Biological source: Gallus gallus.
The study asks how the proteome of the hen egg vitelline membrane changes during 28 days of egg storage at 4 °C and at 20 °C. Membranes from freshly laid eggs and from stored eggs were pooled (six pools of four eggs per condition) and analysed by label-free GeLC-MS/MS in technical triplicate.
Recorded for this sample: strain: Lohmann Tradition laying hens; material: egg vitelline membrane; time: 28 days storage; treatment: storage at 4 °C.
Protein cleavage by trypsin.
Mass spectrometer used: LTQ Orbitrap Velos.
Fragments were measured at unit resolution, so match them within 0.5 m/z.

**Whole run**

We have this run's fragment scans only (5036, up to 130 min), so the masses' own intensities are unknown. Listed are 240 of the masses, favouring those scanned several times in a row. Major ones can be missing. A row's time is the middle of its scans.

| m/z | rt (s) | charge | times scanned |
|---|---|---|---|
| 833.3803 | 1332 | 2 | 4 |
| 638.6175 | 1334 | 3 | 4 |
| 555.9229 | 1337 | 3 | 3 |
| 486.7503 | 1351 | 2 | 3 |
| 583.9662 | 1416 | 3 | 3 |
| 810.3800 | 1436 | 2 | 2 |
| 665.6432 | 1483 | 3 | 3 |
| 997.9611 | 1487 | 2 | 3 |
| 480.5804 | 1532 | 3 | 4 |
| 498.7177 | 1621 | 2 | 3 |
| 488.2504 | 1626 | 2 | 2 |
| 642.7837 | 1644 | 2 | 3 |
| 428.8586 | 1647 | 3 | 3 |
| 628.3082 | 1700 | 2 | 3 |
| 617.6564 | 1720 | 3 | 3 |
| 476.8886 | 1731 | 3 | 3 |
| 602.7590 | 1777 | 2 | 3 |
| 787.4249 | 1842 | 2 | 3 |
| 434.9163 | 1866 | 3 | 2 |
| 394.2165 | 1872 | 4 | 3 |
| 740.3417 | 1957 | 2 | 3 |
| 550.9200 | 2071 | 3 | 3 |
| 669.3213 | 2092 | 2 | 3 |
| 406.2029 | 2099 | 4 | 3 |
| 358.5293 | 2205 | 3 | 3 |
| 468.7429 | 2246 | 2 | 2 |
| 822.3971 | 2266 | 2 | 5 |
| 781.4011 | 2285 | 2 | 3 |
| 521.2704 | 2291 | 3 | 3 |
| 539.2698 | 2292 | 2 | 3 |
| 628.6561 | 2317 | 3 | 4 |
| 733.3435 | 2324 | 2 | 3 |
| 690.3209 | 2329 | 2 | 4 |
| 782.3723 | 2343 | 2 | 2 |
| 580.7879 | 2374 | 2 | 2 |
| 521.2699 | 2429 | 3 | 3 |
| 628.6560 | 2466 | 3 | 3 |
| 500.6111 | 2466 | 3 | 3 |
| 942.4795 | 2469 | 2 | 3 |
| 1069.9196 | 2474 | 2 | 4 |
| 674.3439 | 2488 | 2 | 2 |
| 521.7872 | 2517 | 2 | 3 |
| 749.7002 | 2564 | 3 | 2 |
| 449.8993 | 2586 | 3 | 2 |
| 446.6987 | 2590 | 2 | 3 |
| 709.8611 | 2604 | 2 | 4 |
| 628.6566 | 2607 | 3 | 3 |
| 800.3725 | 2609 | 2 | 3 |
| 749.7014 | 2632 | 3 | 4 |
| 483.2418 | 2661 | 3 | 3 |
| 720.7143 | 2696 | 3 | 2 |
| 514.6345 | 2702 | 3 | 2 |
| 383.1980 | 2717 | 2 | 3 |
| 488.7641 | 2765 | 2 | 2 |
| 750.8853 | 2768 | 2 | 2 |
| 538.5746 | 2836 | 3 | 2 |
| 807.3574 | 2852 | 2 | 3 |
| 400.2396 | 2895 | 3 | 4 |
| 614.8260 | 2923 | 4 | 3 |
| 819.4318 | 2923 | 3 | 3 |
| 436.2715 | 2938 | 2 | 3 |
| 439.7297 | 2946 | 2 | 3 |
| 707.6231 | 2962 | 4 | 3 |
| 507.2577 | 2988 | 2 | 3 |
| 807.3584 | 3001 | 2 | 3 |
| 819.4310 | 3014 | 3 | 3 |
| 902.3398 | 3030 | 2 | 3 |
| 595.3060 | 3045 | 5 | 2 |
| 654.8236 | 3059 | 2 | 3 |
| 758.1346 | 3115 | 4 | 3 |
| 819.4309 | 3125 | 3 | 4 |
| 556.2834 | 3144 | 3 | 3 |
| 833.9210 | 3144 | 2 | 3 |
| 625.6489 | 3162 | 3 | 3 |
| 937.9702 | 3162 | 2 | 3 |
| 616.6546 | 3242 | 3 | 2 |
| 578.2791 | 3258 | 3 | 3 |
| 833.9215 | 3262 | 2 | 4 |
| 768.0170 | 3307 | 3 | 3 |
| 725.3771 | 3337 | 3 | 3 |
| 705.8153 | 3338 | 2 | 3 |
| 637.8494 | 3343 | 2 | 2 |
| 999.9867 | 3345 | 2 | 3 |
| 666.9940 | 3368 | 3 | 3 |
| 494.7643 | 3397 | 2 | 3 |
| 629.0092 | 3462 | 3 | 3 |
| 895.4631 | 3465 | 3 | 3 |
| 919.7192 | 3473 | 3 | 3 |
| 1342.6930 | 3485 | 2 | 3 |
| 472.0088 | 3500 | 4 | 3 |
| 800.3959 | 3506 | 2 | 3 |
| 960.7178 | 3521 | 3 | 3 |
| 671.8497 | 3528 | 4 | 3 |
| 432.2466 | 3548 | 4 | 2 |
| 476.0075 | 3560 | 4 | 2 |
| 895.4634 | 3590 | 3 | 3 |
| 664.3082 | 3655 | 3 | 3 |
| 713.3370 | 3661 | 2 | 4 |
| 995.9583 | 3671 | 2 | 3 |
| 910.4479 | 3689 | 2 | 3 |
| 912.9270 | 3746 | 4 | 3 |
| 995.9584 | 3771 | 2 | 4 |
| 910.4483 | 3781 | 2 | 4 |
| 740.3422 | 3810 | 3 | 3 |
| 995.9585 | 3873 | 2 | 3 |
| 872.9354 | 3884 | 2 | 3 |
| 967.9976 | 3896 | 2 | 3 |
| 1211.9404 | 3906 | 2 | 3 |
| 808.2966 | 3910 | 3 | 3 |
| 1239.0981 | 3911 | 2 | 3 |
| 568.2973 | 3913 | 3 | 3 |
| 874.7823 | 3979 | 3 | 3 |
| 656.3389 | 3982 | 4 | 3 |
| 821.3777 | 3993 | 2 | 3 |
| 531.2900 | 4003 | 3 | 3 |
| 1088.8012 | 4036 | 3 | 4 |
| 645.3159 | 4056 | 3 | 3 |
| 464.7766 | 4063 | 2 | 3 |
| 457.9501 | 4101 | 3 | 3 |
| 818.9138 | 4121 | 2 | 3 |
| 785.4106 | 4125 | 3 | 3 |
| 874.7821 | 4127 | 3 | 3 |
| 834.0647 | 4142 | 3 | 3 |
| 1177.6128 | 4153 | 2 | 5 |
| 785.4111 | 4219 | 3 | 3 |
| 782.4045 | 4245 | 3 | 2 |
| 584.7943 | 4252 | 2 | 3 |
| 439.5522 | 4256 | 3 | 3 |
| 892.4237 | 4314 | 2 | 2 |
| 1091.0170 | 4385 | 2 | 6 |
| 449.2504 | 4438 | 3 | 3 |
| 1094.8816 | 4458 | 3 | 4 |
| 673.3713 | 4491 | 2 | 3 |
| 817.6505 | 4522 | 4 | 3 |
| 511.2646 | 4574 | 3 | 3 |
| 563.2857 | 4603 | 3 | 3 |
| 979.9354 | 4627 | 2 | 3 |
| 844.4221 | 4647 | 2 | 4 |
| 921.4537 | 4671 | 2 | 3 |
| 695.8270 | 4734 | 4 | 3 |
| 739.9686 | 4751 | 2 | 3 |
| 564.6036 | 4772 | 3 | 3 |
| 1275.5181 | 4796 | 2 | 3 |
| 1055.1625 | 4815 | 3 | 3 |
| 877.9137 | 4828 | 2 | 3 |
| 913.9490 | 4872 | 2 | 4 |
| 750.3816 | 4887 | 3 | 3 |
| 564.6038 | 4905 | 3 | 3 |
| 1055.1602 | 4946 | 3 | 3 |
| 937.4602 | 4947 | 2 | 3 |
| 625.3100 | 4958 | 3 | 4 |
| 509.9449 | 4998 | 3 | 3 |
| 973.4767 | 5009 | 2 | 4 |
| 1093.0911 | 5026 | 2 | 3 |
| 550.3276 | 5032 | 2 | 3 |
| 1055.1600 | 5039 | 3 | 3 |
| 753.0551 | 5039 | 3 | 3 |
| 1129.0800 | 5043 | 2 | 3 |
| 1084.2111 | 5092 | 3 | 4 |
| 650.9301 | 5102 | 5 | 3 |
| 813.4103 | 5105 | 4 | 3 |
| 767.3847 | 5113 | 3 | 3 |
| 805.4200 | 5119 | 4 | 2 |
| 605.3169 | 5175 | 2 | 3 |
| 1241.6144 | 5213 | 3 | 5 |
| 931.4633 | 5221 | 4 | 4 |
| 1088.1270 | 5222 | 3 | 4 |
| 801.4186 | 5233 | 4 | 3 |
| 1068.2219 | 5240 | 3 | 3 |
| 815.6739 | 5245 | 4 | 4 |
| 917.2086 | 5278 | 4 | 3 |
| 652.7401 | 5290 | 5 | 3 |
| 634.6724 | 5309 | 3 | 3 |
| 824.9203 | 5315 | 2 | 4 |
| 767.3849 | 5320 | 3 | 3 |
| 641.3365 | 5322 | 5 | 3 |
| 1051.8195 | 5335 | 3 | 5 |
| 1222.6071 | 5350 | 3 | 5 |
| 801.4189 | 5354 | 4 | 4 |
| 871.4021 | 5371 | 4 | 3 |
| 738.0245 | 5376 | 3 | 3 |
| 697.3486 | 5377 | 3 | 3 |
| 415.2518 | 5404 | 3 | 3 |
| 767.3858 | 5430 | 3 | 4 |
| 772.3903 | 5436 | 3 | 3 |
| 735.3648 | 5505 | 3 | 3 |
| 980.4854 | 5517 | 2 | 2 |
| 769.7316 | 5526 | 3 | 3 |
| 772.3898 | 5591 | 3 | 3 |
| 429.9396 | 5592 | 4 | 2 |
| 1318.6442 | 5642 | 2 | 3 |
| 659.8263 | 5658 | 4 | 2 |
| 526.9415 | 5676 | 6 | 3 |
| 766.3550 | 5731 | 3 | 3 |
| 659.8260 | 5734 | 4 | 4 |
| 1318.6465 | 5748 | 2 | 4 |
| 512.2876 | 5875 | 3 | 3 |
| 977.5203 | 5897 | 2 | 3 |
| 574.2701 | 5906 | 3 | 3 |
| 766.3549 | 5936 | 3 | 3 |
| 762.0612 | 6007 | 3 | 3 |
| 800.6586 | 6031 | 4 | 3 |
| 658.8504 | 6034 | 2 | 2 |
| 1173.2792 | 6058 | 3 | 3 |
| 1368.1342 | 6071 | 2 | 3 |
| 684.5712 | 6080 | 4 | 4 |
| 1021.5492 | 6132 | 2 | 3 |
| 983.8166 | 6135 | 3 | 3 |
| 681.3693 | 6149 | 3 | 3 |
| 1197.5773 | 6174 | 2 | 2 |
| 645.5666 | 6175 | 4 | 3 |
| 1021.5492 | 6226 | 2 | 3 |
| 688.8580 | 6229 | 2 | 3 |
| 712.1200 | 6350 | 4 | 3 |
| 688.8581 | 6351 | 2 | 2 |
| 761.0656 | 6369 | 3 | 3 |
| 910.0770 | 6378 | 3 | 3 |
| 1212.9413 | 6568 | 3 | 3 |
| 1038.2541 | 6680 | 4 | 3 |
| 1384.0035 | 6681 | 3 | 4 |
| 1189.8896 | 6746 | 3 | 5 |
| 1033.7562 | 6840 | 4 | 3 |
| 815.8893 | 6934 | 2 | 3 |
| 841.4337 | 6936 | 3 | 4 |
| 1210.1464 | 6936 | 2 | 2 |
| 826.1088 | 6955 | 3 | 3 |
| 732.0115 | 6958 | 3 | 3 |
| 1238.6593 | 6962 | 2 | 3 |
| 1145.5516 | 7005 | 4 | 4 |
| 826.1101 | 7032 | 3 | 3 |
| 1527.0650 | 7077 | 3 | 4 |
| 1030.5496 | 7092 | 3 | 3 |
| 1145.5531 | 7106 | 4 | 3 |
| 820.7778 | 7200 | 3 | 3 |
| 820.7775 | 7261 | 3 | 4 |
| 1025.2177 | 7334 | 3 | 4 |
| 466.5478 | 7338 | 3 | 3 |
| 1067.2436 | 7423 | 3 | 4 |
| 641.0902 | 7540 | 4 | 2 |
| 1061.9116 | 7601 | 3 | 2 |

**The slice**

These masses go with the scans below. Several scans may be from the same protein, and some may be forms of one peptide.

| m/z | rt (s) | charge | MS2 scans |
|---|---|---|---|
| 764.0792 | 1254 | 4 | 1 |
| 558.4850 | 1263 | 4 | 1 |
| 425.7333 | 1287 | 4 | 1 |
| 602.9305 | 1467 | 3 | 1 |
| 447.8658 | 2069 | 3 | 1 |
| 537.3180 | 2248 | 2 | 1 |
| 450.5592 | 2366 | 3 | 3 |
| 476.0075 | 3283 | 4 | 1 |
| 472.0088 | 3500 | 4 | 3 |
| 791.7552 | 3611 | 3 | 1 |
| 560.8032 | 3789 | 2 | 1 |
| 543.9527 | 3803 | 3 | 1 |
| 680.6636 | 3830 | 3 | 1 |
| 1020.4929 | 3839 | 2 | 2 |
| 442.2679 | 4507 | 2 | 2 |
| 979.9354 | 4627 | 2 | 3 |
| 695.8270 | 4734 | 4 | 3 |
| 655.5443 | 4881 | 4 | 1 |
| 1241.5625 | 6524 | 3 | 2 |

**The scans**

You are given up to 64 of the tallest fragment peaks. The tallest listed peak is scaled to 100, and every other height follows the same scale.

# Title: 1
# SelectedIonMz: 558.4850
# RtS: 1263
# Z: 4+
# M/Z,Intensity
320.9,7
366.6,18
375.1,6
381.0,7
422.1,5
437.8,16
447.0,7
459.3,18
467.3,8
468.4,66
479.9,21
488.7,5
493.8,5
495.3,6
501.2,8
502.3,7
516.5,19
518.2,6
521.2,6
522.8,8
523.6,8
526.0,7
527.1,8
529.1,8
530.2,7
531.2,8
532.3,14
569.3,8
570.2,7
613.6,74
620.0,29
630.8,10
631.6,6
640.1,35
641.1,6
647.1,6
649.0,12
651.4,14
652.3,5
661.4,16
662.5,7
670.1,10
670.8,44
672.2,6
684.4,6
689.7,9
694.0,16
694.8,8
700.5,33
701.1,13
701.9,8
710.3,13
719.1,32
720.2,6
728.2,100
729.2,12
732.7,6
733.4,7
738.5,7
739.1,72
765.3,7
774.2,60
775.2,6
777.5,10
What each peak is: y5+ at 651.4, y7++ at 468.4, y9++ at 569.3, y10++ at 620.0, y11++ at 670.8, y12++ at 728.2, b4+ at 518.2, b11++ at 649.0, y4-H2O+ at 532.3, y13++ or b6+ at 777.5, y5+ isotope at 652.3
Best hit: QKTC(cam)C(cam)VDTTSDFHTC(cam)QDK (99%)
Protein: Gallinacin-11 (GAL11, Q6IV20)

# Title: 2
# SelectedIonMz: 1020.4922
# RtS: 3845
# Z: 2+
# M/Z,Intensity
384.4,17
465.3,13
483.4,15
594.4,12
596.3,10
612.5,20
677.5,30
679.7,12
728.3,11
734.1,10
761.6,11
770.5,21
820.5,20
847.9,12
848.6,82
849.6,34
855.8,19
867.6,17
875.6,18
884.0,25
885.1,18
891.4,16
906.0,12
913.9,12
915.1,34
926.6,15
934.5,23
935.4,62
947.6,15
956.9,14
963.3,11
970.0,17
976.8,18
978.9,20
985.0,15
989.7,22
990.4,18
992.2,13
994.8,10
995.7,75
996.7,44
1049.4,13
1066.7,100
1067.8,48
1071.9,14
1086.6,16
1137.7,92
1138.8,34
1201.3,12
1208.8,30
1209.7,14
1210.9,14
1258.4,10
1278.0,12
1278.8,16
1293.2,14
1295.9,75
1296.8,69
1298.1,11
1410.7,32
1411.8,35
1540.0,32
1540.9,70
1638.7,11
What each peak is: y5+ at 677.5, y7+ at 848.6, y8+ at 995.7, y9+ at 1066.7, y10+ at 1137.7, y11+ at 1208.8, y12+ at 1295.9, y13+ at 1410.7, y14+ at 1540.0, y14++ at 770.5, y15+ at 1638.7, y16++ at 855.8, y18++ at 934.5, y19++ at 970.0, y12-NH3+ at 1278.8, b5-H2O+ at 384.4, b6-H2O+ at 483.4, b7-H2O+ at 612.5, y7+ isotope at 849.6, y8+ isotope at 996.7, y9+ isotope at 1067.8, y10+ isotope at 1138.8, y11+ isotope at 1209.7, y12+ isotope at 1296.8, y13+ isotope at 1411.8
Best hit: TATGAVEDSAAAFGNSWKTR (99%)
Protein: Mucin-5B (MUC5B, Q98UI9)

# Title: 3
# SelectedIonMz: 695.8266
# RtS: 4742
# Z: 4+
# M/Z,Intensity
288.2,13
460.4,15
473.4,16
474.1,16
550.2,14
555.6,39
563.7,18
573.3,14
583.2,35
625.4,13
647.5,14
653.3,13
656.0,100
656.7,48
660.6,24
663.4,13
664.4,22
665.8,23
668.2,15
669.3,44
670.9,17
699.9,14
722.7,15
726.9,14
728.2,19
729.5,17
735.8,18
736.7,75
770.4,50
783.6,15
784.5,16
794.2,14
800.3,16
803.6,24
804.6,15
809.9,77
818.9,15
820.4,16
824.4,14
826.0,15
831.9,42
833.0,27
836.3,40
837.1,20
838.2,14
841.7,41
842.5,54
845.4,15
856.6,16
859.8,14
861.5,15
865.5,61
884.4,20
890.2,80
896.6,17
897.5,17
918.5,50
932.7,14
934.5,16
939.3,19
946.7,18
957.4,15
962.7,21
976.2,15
What each peak is: y8+ at 845.4, y15++ at 809.9, y21+++ at 770.4, b4+ at 473.4, b13++ at 784.5, b15++ at 861.5, y13++ or b11++ at 656.0, b12++ or y14++ at 735.8
Best hit: IC(cam)KAPC(cam)TDGC(cam)FC(cam)PPGTILDDLGGKK (90%)
Protein: Mucin-5B (MUC5B, Q98UI9)

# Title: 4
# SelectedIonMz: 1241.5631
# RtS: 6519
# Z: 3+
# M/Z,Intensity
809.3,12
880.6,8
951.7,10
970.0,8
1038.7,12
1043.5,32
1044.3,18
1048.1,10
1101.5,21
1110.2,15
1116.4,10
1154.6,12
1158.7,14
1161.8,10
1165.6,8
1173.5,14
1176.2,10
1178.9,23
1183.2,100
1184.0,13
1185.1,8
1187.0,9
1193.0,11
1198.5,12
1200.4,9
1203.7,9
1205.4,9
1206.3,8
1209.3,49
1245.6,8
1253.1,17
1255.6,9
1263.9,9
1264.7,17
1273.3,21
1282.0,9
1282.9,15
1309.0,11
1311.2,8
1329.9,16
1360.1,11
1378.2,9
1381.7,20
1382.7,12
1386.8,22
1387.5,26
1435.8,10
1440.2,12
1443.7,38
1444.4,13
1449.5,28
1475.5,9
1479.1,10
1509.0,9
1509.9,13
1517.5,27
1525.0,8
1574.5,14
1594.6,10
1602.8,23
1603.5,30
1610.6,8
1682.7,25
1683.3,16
What each peak is: y8+ at 880.6, y10+ at 1038.7, y12+ at 1282.9, y13+ at 1381.7, y15+ at 1509.9, y20++ at 1043.5, y22++ at 1158.7, y23++ at 1209.3, y24++ at 1273.3, y25++ at 1329.9, y27++ at 1443.7, y28++ at 1517.5, y29++ at 1574.5, b11+ at 1178.9, b11-NH3+ at 1161.8, y9+ or b9+ at 951.7, b26++ or y26++ at 1386.8, y13+ isotope at 1382.7
Best hit: TSGLC(cam)GNFNNIQTDDFRTATGAVEDSAAAFGNSWK (99%)
Protein: Mucin-5B (MUC5B, Q98UI9)

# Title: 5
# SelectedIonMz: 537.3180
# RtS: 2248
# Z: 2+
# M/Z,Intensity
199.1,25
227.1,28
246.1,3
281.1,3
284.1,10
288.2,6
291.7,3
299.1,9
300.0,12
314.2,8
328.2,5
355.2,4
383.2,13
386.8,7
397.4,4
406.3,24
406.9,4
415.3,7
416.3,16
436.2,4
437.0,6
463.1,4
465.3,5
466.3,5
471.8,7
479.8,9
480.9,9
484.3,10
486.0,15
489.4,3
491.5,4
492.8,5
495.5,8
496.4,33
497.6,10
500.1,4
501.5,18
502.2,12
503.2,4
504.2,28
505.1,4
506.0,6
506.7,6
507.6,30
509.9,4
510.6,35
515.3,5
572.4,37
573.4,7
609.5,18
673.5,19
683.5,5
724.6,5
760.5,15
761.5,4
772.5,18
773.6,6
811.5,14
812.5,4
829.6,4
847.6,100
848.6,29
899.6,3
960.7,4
What each peak is: y2+ at 288.2, y3+ at 416.3, y4+ at 515.3, y5+ at 572.4, y6+ at 673.5, y7+ at 760.5, y8+ at 847.6, y9+ at 960.7, y9++ at 480.9, b2+ at 227.1, b3+ at 314.2, b5+ at 502.2, b9+ at 899.6, b4-H2O+ at 383.2, b5-H2O+ at 484.3, a2+ at 199.1, b5+ isotope at 503.2, y5+ isotope at 573.4, y7+ isotope at 761.5, y8+ isotope at 848.6
Best hit: ILSSTGVQIR (99%)
Protein: a variant or close relative of Mucin-5B (MUC5B, Q98UI9)

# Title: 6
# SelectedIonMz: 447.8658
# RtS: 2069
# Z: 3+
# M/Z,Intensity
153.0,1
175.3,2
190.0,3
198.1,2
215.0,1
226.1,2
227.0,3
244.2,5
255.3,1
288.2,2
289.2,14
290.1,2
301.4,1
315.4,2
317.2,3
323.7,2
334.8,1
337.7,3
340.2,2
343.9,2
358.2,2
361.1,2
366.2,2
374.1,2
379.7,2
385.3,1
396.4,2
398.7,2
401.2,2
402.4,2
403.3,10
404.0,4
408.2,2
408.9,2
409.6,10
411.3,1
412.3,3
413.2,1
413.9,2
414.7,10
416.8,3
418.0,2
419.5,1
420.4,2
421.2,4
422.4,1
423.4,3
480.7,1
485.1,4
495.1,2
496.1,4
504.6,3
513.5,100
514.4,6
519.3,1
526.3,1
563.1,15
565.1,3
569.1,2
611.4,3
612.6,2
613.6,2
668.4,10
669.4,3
What each peak is: y4+ at 611.4, y5+ at 668.4, y6++ at 403.3, y8++ at 513.5, y9++ at 563.1, b2+ at 317.2, b3+ at 374.1, b5++ at 337.7, a2+ at 289.2, y5+ isotope at 669.4
Best hit: (cam)-C(cam)VGYHGYC(cam)IR (90%)
Protein: Gallinacin-11 (GAL11, Q6IV20)

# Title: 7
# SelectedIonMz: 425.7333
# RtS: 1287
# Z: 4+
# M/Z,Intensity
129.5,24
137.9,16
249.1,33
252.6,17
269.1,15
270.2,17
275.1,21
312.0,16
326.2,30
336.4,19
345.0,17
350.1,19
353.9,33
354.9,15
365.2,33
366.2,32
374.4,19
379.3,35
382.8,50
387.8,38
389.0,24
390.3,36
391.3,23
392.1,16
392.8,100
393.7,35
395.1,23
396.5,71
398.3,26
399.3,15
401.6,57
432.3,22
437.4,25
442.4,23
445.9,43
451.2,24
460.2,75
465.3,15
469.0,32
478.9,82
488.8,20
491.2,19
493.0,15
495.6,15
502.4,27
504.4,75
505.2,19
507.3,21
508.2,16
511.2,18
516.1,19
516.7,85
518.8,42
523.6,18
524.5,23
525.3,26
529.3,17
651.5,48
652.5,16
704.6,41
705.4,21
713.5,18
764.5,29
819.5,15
What each peak is: y2+ at 275.1, y3+ at 390.3, y4+ at 504.4, y5+ at 651.5, y6+ at 764.5, y6++ at 382.8, y7++ at 432.3, y8++ at 488.8, y13+++ at 478.9, b9++ at 469.0, b10++ at 525.3, b13++ at 713.5, y5++ or y8+++ at 326.2, y4+ isotope at 505.2, y5+ isotope at 652.5
Best hit: EHGKGTNLVLFNDKK (99%)
Protein: Mucin-5B (MUC5B, Q98UI9)

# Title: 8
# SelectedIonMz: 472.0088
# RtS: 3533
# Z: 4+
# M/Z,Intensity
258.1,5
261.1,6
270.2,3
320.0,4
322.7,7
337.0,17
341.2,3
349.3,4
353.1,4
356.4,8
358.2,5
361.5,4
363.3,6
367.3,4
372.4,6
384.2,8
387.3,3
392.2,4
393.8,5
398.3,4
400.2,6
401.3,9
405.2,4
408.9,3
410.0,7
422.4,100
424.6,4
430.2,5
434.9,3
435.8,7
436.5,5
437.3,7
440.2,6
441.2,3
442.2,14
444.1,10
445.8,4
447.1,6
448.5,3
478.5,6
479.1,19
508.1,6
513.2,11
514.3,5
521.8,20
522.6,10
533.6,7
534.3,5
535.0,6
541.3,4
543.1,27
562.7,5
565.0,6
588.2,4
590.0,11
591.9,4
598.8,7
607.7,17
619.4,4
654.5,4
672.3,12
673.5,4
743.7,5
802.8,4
What each peak is: y4+ at 513.2, y7++ at 422.4, y8++ at 479.1, y10++ at 607.7, b3+ at 430.2, b4+ at 543.1, b5+ at 672.3, b6++ at 401.3, b8++ at 521.8, y5++ or b5++ at 337.0, y4+ isotope at 514.3, b5+ isotope at 673.5
Best hit: IRC(cam)LEEQLGLC(cam)PLKR (99%)
Protein: Gallinacin-11 (GAL11, Q6IV20)

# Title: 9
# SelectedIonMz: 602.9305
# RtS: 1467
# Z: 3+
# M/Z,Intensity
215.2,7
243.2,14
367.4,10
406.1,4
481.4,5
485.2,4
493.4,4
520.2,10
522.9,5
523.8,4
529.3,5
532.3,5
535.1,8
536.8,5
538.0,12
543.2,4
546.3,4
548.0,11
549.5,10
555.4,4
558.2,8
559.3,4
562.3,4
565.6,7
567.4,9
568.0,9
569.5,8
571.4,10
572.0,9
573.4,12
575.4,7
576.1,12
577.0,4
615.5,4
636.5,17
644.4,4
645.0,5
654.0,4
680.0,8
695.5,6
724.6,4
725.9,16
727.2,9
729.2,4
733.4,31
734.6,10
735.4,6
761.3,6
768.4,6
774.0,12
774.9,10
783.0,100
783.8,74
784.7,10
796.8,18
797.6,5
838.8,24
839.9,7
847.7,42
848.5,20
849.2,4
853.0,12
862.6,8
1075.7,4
What each peak is: y4+ at 549.5, y5+ at 636.5, y6+ at 733.4, y6++ at 367.4, y7+ at 862.6, y10++ at 644.4, y11++ at 725.9, y12++ at 783.0, y13++ at 847.7, b2+ at 243.2, b4+ at 520.2, b8++ at 538.0, y4-NH3+ at 532.3, y9-H2O++ at 571.4, y12-H2O++ at 774.0, b6-NH3+ at 768.4, a2+ at 215.2, y6+ isotope at 734.6
Best hit: IENYQHC(cam)EPSELC(cam)K (99%)
Protein: Mucin-5B (MUC5B, Q98UI9)

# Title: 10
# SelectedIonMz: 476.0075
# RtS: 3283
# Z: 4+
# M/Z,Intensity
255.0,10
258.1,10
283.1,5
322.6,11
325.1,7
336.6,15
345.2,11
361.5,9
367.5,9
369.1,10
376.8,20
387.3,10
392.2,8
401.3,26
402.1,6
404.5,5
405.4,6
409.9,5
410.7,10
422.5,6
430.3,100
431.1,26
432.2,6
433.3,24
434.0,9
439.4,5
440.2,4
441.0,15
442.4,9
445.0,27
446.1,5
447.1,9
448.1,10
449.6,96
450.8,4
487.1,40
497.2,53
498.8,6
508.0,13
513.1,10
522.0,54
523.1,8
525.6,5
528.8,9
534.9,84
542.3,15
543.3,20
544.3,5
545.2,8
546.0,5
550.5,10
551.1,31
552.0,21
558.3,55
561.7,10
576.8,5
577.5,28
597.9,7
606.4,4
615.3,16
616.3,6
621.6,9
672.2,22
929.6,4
Against scan 8, this peptide measures about 15.99 Da heavier. The peaks in common include that scan's b4+, b6++ and b8++. Moved by the same mass, divided by the ion's charge: scan 8's y8++ to 487.1, y10++ to 615.3.
What each peak is: y5++ at 345.2, y8++ at 487.1, y9++ at 551.1, y10++ at 615.3, b4+ at 543.3, b6++ at 401.3, b7+ at 929.6, b8++ at 522.0, b9++ at 550.5, b10-H2O++ at 597.9, b3+ or y7++ at 430.3, b4+ isotope at 544.3
Best hit: IRC(cam)LEEQLGLC(cam)P(ox)LKR (65%)
Protein: Gallinacin-11 (GAL11, Q6IV20), if the peptide is right

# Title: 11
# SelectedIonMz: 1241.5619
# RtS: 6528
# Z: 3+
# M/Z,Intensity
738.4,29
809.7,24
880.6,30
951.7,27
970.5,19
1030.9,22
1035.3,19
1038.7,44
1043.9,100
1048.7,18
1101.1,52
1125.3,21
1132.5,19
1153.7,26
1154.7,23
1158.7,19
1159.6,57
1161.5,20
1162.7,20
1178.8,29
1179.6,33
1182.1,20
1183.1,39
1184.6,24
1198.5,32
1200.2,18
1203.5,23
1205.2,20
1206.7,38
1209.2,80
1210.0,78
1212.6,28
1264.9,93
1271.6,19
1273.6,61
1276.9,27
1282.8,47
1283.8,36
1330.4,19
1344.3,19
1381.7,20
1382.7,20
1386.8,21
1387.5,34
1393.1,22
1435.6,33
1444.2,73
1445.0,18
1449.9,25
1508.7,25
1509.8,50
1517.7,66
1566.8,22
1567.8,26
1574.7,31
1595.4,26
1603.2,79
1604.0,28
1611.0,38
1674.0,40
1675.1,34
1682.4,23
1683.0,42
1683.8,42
Same precursor as scan 4 and at about the same time. Shared peaks include that scan's y12+, y13+, y15+, y20++, y22++, y23++, y28++ and y29++.
What each peak is: y6+ at 738.4, y7+ at 809.7, y8+ at 880.6, y10+ at 1038.7, y11+ at 1153.7, y12+ at 1282.8, y13+ at 1381.7, y15+ at 1509.8, y16+ at 1611.0, y20++ at 1043.9, y21++ at 1101.1, y22++ at 1158.7, y23++ at 1209.2, y28++ at 1517.7, y29++ at 1574.7, y30++ at 1603.2, y31++ at 1683.0, b11+ at 1178.8, b30++ at 1566.8, b31++ at 1595.4, b22-H2O++ at 1162.7, b24-H2O++ at 1276.9, y9+ or b9+ at 951.7, b26++ or y26++ at 1386.8, y11+ isotope at 1154.7, y12+ isotope at 1283.8, y13+ isotope at 1382.7
Best hit: TSGLC(cam)GNFNNIQTDDFRTATGAVEDSAAAFGNSWK (99%)
Protein: Mucin-5B (MUC5B, Q98UI9)

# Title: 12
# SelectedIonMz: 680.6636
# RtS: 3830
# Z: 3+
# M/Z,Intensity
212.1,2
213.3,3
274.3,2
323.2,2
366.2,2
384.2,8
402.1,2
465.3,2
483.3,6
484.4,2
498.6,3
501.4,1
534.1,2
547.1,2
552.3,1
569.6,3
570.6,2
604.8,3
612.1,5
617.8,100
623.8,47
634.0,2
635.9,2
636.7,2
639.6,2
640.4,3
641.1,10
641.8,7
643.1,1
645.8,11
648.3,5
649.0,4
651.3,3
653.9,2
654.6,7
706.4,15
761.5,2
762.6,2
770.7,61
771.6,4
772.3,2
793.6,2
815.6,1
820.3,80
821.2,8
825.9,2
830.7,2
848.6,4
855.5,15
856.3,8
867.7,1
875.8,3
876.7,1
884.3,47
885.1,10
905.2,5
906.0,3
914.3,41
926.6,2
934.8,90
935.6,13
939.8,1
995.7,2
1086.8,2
Same neutral mass as scan 2, in a different charge state and at about the same time. The peaks in common include scan 2's y7+, y14++, y16++ and y18++.
What each peak is: y7+ at 848.6, y10++ at 569.6, y11++ at 604.8, y12++ at 648.3, y14++ at 770.7, y15++ at 820.3, y16++ at 855.5, y17++ at 884.3, y18++ at 934.8, y18+++ at 623.8, b3+ at 274.3, b5+ at 402.1, y19-H2O+++ at 641.1, b5-H2O+ at 384.2, b6-H2O+ at 483.3, b6-H2O+ isotope at 484.4
Best hit: TATGAVEDSAAAFGNSWKTR (99%)
Protein: Mucin-5B (MUC5B, Q98UI9)

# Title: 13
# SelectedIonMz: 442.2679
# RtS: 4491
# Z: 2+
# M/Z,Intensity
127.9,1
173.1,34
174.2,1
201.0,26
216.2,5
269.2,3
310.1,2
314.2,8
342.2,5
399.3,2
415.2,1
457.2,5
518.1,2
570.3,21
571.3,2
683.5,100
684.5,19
What each peak is: y2+ at 310.1, y3+ at 457.2, y4+ at 570.3, y5+ at 683.5, y5++ at 342.2, b2+ at 201.0, b3+ at 314.2, a2+ at 173.1, y4+ isotope at 571.3, y5+ isotope at 684.5
Best hit: SIIIFYK (99%)
Protein: Mucin-5AC (A0A8V1A049)

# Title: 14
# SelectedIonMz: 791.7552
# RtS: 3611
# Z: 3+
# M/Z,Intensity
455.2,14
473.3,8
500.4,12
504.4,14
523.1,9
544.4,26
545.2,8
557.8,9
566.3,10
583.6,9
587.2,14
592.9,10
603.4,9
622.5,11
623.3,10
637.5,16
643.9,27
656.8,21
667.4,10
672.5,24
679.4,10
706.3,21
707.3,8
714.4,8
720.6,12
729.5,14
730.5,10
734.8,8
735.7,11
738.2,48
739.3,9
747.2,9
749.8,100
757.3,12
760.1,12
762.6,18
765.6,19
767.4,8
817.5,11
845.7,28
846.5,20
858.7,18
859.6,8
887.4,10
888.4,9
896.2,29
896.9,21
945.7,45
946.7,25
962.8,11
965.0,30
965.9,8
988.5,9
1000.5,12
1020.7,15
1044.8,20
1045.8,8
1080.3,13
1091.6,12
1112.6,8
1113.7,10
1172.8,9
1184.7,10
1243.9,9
What each peak is: y4+ at 544.4, y5+ at 672.5, y7+ at 858.7, y8+ at 945.7, y9+ at 1044.8, y10+ at 1172.8, y10++ at 587.2, y11+ at 1243.9, y11++ at 622.5, y13++ at 735.7, y15++ at 845.7, y16++ at 896.2, y17++ at 965.0, b6-NH3+ at 667.4, b9-NH3+ at 1000.5, b10-H2O+ at 1112.6, y4+ isotope at 545.2, y7+ isotope at 859.6, y8+ isotope at 946.7, y9+ isotope at 1045.8
Best hit: QSTEHTGYLLAQVSSVKQQIR (99%)
Protein: Ovocalyxin-32 (Q90YI1)

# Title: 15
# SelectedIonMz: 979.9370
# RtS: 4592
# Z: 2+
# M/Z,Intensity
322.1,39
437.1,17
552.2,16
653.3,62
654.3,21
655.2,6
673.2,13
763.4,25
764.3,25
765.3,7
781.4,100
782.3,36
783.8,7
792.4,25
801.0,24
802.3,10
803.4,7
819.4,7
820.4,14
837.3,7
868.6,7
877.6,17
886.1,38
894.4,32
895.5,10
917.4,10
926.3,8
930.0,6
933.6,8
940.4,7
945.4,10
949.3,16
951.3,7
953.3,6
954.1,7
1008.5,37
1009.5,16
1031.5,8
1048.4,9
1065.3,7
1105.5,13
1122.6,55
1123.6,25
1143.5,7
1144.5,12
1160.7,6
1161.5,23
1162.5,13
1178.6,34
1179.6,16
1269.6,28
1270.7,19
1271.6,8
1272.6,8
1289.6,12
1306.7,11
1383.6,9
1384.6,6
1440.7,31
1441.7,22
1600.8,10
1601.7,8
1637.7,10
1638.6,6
What each peak is: y2+ at 322.1, y3+ at 437.1, y4+ at 552.2, y5+ at 653.3, y6+ at 781.4, y7+ at 894.4, y8+ at 1008.5, y9+ at 1122.6, y10+ at 1269.6, y11+ at 1383.6, y12+ at 1440.7, y13+ at 1600.8, y13++ at 801.0, y15++ at 886.1, b8+ at 837.3, b9+ at 951.3, b10+ at 1065.3, b11+ at 1178.6, b12+ at 1306.7, b15+ at 1637.7, y6-H2O+ at 763.4, y6-NH3+ at 764.3, y9-NH3+ at 1105.5, b7-NH3+ at 673.2, b8-H2O+ at 819.4, b8-NH3+ at 820.4, b10-NH3+ at 1048.4, b11-H2O+ at 1160.7, b11-NH3+ at 1161.5, b12-NH3+ at 1289.6, y5+ isotope at 654.3, y6-NH3+ isotope at 765.3, y6+ isotope at 782.3, y7+ isotope at 895.5, y8+ isotope at 1009.5, y9+ isotope at 1123.6, b11-NH3+ isotope at 1162.5, b11+ isotope at 1179.6, y10+ isotope at 1270.7, y11+ isotope at 1384.6, y12+ isotope at 1441.7, y13+ isotope at 1601.7, b15+ isotope at 1638.6
Best hit: TSGLC(cam)GNFNNIQTDDFR (99%)
Protein: Mucin-5B (MUC5B, Q98UI9)

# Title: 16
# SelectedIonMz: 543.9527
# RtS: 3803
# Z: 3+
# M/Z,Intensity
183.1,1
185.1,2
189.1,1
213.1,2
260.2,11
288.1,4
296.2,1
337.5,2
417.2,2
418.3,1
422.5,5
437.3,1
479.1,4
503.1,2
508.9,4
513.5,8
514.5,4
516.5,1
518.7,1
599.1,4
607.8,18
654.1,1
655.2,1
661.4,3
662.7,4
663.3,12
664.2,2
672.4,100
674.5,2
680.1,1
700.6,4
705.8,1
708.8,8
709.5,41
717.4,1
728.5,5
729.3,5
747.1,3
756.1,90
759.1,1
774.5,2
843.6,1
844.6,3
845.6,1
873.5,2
Relative to scan 8, the neutral mass is about 255.17 Da lighter. The peaks in common include scan 8's y4+, y7++ and y8++. Shifted by that mass: that scan's b4+ to 288.1 (b2+ here), b5+ to 417.2 (b3+ here).
What each peak is: y4+ at 513.5, y5++ at 337.5, y7++ at 422.5, y8++ at 479.1, b2+ at 288.1, b3+ at 417.2, b5+ at 674.5, b7+ at 844.6, a2+ at 260.2, y10++ or b10++ at 607.8, y11-H2O++ or y11-NH3++ at 663.3, y4+ isotope at 514.5, b7+ isotope at 845.6
Best hit: C(pam)LEEQLGLC(cam)PLKR (75%)
Protein: Gallinacin-11 (GAL11, Q6IV20), if the peptide is right

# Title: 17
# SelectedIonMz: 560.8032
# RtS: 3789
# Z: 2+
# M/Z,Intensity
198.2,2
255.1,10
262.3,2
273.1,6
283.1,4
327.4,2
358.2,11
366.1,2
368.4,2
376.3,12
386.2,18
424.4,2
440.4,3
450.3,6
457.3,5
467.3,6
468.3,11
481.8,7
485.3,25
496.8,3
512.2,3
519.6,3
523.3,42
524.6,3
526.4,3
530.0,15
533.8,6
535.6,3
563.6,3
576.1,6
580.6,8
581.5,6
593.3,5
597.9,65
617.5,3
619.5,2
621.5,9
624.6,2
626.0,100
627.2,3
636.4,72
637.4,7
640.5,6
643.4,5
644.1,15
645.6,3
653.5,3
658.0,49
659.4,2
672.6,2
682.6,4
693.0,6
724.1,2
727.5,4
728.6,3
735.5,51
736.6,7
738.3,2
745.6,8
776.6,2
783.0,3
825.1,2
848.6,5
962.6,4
What each peak is: y2+ at 262.3, y3+ at 376.3, y4+ at 523.3, y5+ at 636.4, y6+ at 735.5, y7+ at 848.6, y8+ at 962.6, b3+ at 273.1, b4+ at 386.2, b5+ at 485.3, b7+ at 745.6, y5-NH3+ at 619.5, b3-H2O+ at 255.1, b5-H2O+ at 467.3, b5-NH3+ at 468.3, b7-H2O+ at 727.5, a4+ or y3-H2O+ at 358.2, y5+ isotope at 637.4, y6+ isotope at 736.6
Best hit: GTNLVLFNDK (99%)
Protein: Mucin-5B (MUC5B, Q98UI9)

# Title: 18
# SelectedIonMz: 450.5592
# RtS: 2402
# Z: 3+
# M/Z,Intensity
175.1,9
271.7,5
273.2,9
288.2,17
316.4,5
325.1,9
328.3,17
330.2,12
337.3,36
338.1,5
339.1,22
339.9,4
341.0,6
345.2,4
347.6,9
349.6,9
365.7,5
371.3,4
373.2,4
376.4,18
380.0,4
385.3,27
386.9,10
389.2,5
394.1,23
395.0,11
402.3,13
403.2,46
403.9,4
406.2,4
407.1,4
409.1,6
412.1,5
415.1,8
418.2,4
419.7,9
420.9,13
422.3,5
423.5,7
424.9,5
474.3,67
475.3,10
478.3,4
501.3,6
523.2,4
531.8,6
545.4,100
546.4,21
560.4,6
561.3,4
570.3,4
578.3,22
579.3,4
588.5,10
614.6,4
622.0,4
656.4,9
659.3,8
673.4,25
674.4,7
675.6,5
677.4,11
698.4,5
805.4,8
What each peak is: y4+ at 389.2, y5+ at 545.4, y7+ at 673.4, y7++ at 337.3, y12++ at 588.5, b2+ at 175.1, b7+ at 677.4, b7++ at 339.1, b9+ at 805.4, y4-H2O+ at 371.3, b7-H2O++ at 330.2, b9++ or y8++ at 403.2, y7+ isotope at 674.4
Best hit: SSDNAAMAGRGGKK (55%)
Protein: Phosphatidylinositol 4,5-bisphosphate 3-kinase catalytic subunit beta isoform (PIK3CB, Q5F4A2), if the peptide is right

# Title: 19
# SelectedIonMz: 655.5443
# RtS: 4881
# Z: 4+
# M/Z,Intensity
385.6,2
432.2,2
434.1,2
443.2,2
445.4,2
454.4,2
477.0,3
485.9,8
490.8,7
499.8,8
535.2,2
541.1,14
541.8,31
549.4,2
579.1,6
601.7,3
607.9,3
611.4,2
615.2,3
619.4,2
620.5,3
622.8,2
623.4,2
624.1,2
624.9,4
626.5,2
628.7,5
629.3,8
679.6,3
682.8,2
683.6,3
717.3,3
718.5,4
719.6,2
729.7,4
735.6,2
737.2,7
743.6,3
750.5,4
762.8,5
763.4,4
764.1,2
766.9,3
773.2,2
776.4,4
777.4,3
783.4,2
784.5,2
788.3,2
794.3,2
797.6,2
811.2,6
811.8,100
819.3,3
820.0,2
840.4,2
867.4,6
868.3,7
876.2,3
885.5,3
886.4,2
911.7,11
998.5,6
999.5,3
What each peak is: y15++ at 811.8, y15+++ at 541.1, y17++ at 911.7, b9+ at 998.5, b9+ isotope at 999.5
Best hit: GGHWSC(cam)ISLPC(cam)SGSC(cam)SIDGGFHIK (90%)
Protein: Mucin-5B (MUC5B, Q98UI9)

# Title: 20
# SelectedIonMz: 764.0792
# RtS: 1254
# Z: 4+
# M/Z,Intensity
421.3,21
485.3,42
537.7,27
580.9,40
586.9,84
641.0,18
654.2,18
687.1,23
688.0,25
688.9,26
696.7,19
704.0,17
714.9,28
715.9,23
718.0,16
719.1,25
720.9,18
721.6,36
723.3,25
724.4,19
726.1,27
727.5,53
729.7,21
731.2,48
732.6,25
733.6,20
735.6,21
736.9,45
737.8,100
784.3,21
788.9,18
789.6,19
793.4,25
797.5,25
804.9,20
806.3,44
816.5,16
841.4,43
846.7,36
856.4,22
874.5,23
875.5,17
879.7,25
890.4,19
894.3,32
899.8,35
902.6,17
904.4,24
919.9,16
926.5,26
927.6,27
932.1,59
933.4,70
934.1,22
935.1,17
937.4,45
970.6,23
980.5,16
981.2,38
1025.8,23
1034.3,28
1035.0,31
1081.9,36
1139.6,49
Against scan 1, this peptide measures about 822.38 Da heavier. Moved by the same mass, divided by the ion's charge: scan 1's y7++ to 879.7 (y15++ here), y9++ to 980.5 (y17++ here), y11++ to 1081.9 (y19++ here).
What each peak is: y6+ at 727.5, y7+ at 784.3, y8+ at 841.4, y8++ at 421.3, y9++ at 485.3, y13++ at 737.8, y14++ at 806.3, y15++ at 879.7, y15+++ at 586.9, y17++ at 980.5, y17+++ at 654.2, y19++ at 1081.9, y19+++ at 721.6, y23+++ at 899.8, y24+++ at 933.4, y16++ or b24+++ at 937.4
Best hit: QKTC(cam)C(cam)VDTTSDFHTC(cam)QDKGGHC(cam)VSPK (99%)
Protein: Gallinacin-11 (GAL11, Q6IV20)

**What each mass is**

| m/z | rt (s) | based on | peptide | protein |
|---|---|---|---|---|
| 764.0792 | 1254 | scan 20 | QKTC(cam)C(cam)VDTTSDFHTC(cam)QDKGGHC(cam)VSPK | GAL11 |
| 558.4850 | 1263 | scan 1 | QKTC(cam)C(cam)VDTTSDFHTC(cam)QDK | GAL11 |
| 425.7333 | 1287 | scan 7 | EHGKGTNLVLFNDKK | MUC5B |
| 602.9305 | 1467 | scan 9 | IENYQHC(cam)EPSELC(cam)K | MUC5B |
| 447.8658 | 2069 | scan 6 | (cam)-C(cam)VGYHGYC(cam)IR | GAL11 |
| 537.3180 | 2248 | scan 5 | ILSSTGVQIR | a variant or close relative of MUC5B |
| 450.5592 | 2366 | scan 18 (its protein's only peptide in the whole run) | SSDNAAMAGRGGKK (uncertain) | PIK3CB, if the peptide is right (rests on one peptide) |
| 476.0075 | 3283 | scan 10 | IRC(cam)LEEQLGLC(cam)P(ox)LKR (uncertain) | GAL11, if the peptide is right |
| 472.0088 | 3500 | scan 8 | IRC(cam)LEEQLGLC(cam)PLKR | GAL11 |
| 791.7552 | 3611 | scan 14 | QSTEHTGYLLAQVSSVKQQIR | Ovocalyxin-32 (Q90YI1) |
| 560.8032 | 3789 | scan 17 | GTNLVLFNDK | MUC5B |
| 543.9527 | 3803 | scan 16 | C(pam)LEEQLGLC(cam)PLKR (uncertain) | GAL11, if the peptide is right |
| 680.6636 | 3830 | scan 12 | TATGAVEDSAAAFGNSWKTR | MUC5B |
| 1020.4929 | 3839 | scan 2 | TATGAVEDSAAAFGNSWKTR | MUC5B |
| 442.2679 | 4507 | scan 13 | SIIIFYK | Mucin-5AC (A0A8V1A049) |
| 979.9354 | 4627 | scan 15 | TSGLC(cam)GNFNNIQTDDFR | MUC5B |
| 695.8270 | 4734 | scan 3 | IC(cam)KAPC(cam)TDGC(cam)FC(cam)PPGTILDDLGGKK | MUC5B |
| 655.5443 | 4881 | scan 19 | GGHWSC(cam)ISLPC(cam)SGSC(cam)SIDGGFHIK | MUC5B |
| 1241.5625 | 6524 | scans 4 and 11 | TSGLC(cam)GNFNNIQTDDFRTATGAVEDSAAAFGNSWK | MUC5B |

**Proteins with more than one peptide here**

- Scans 1, 6, 8 and 20: 4 peptides of Gallinacin-11 (GAL11, Q6IV20). These scans cover residues 30-39 and 57-97 of its 104 residues. Scans 10 and 16 may belong here too.
- Scans 2, 3, 4, 5, 7, 9, 11, 12, 15, 17 and 19: 9 peptides of Mucin-5B (MUC5B, Q98UI9) or of its close relatives.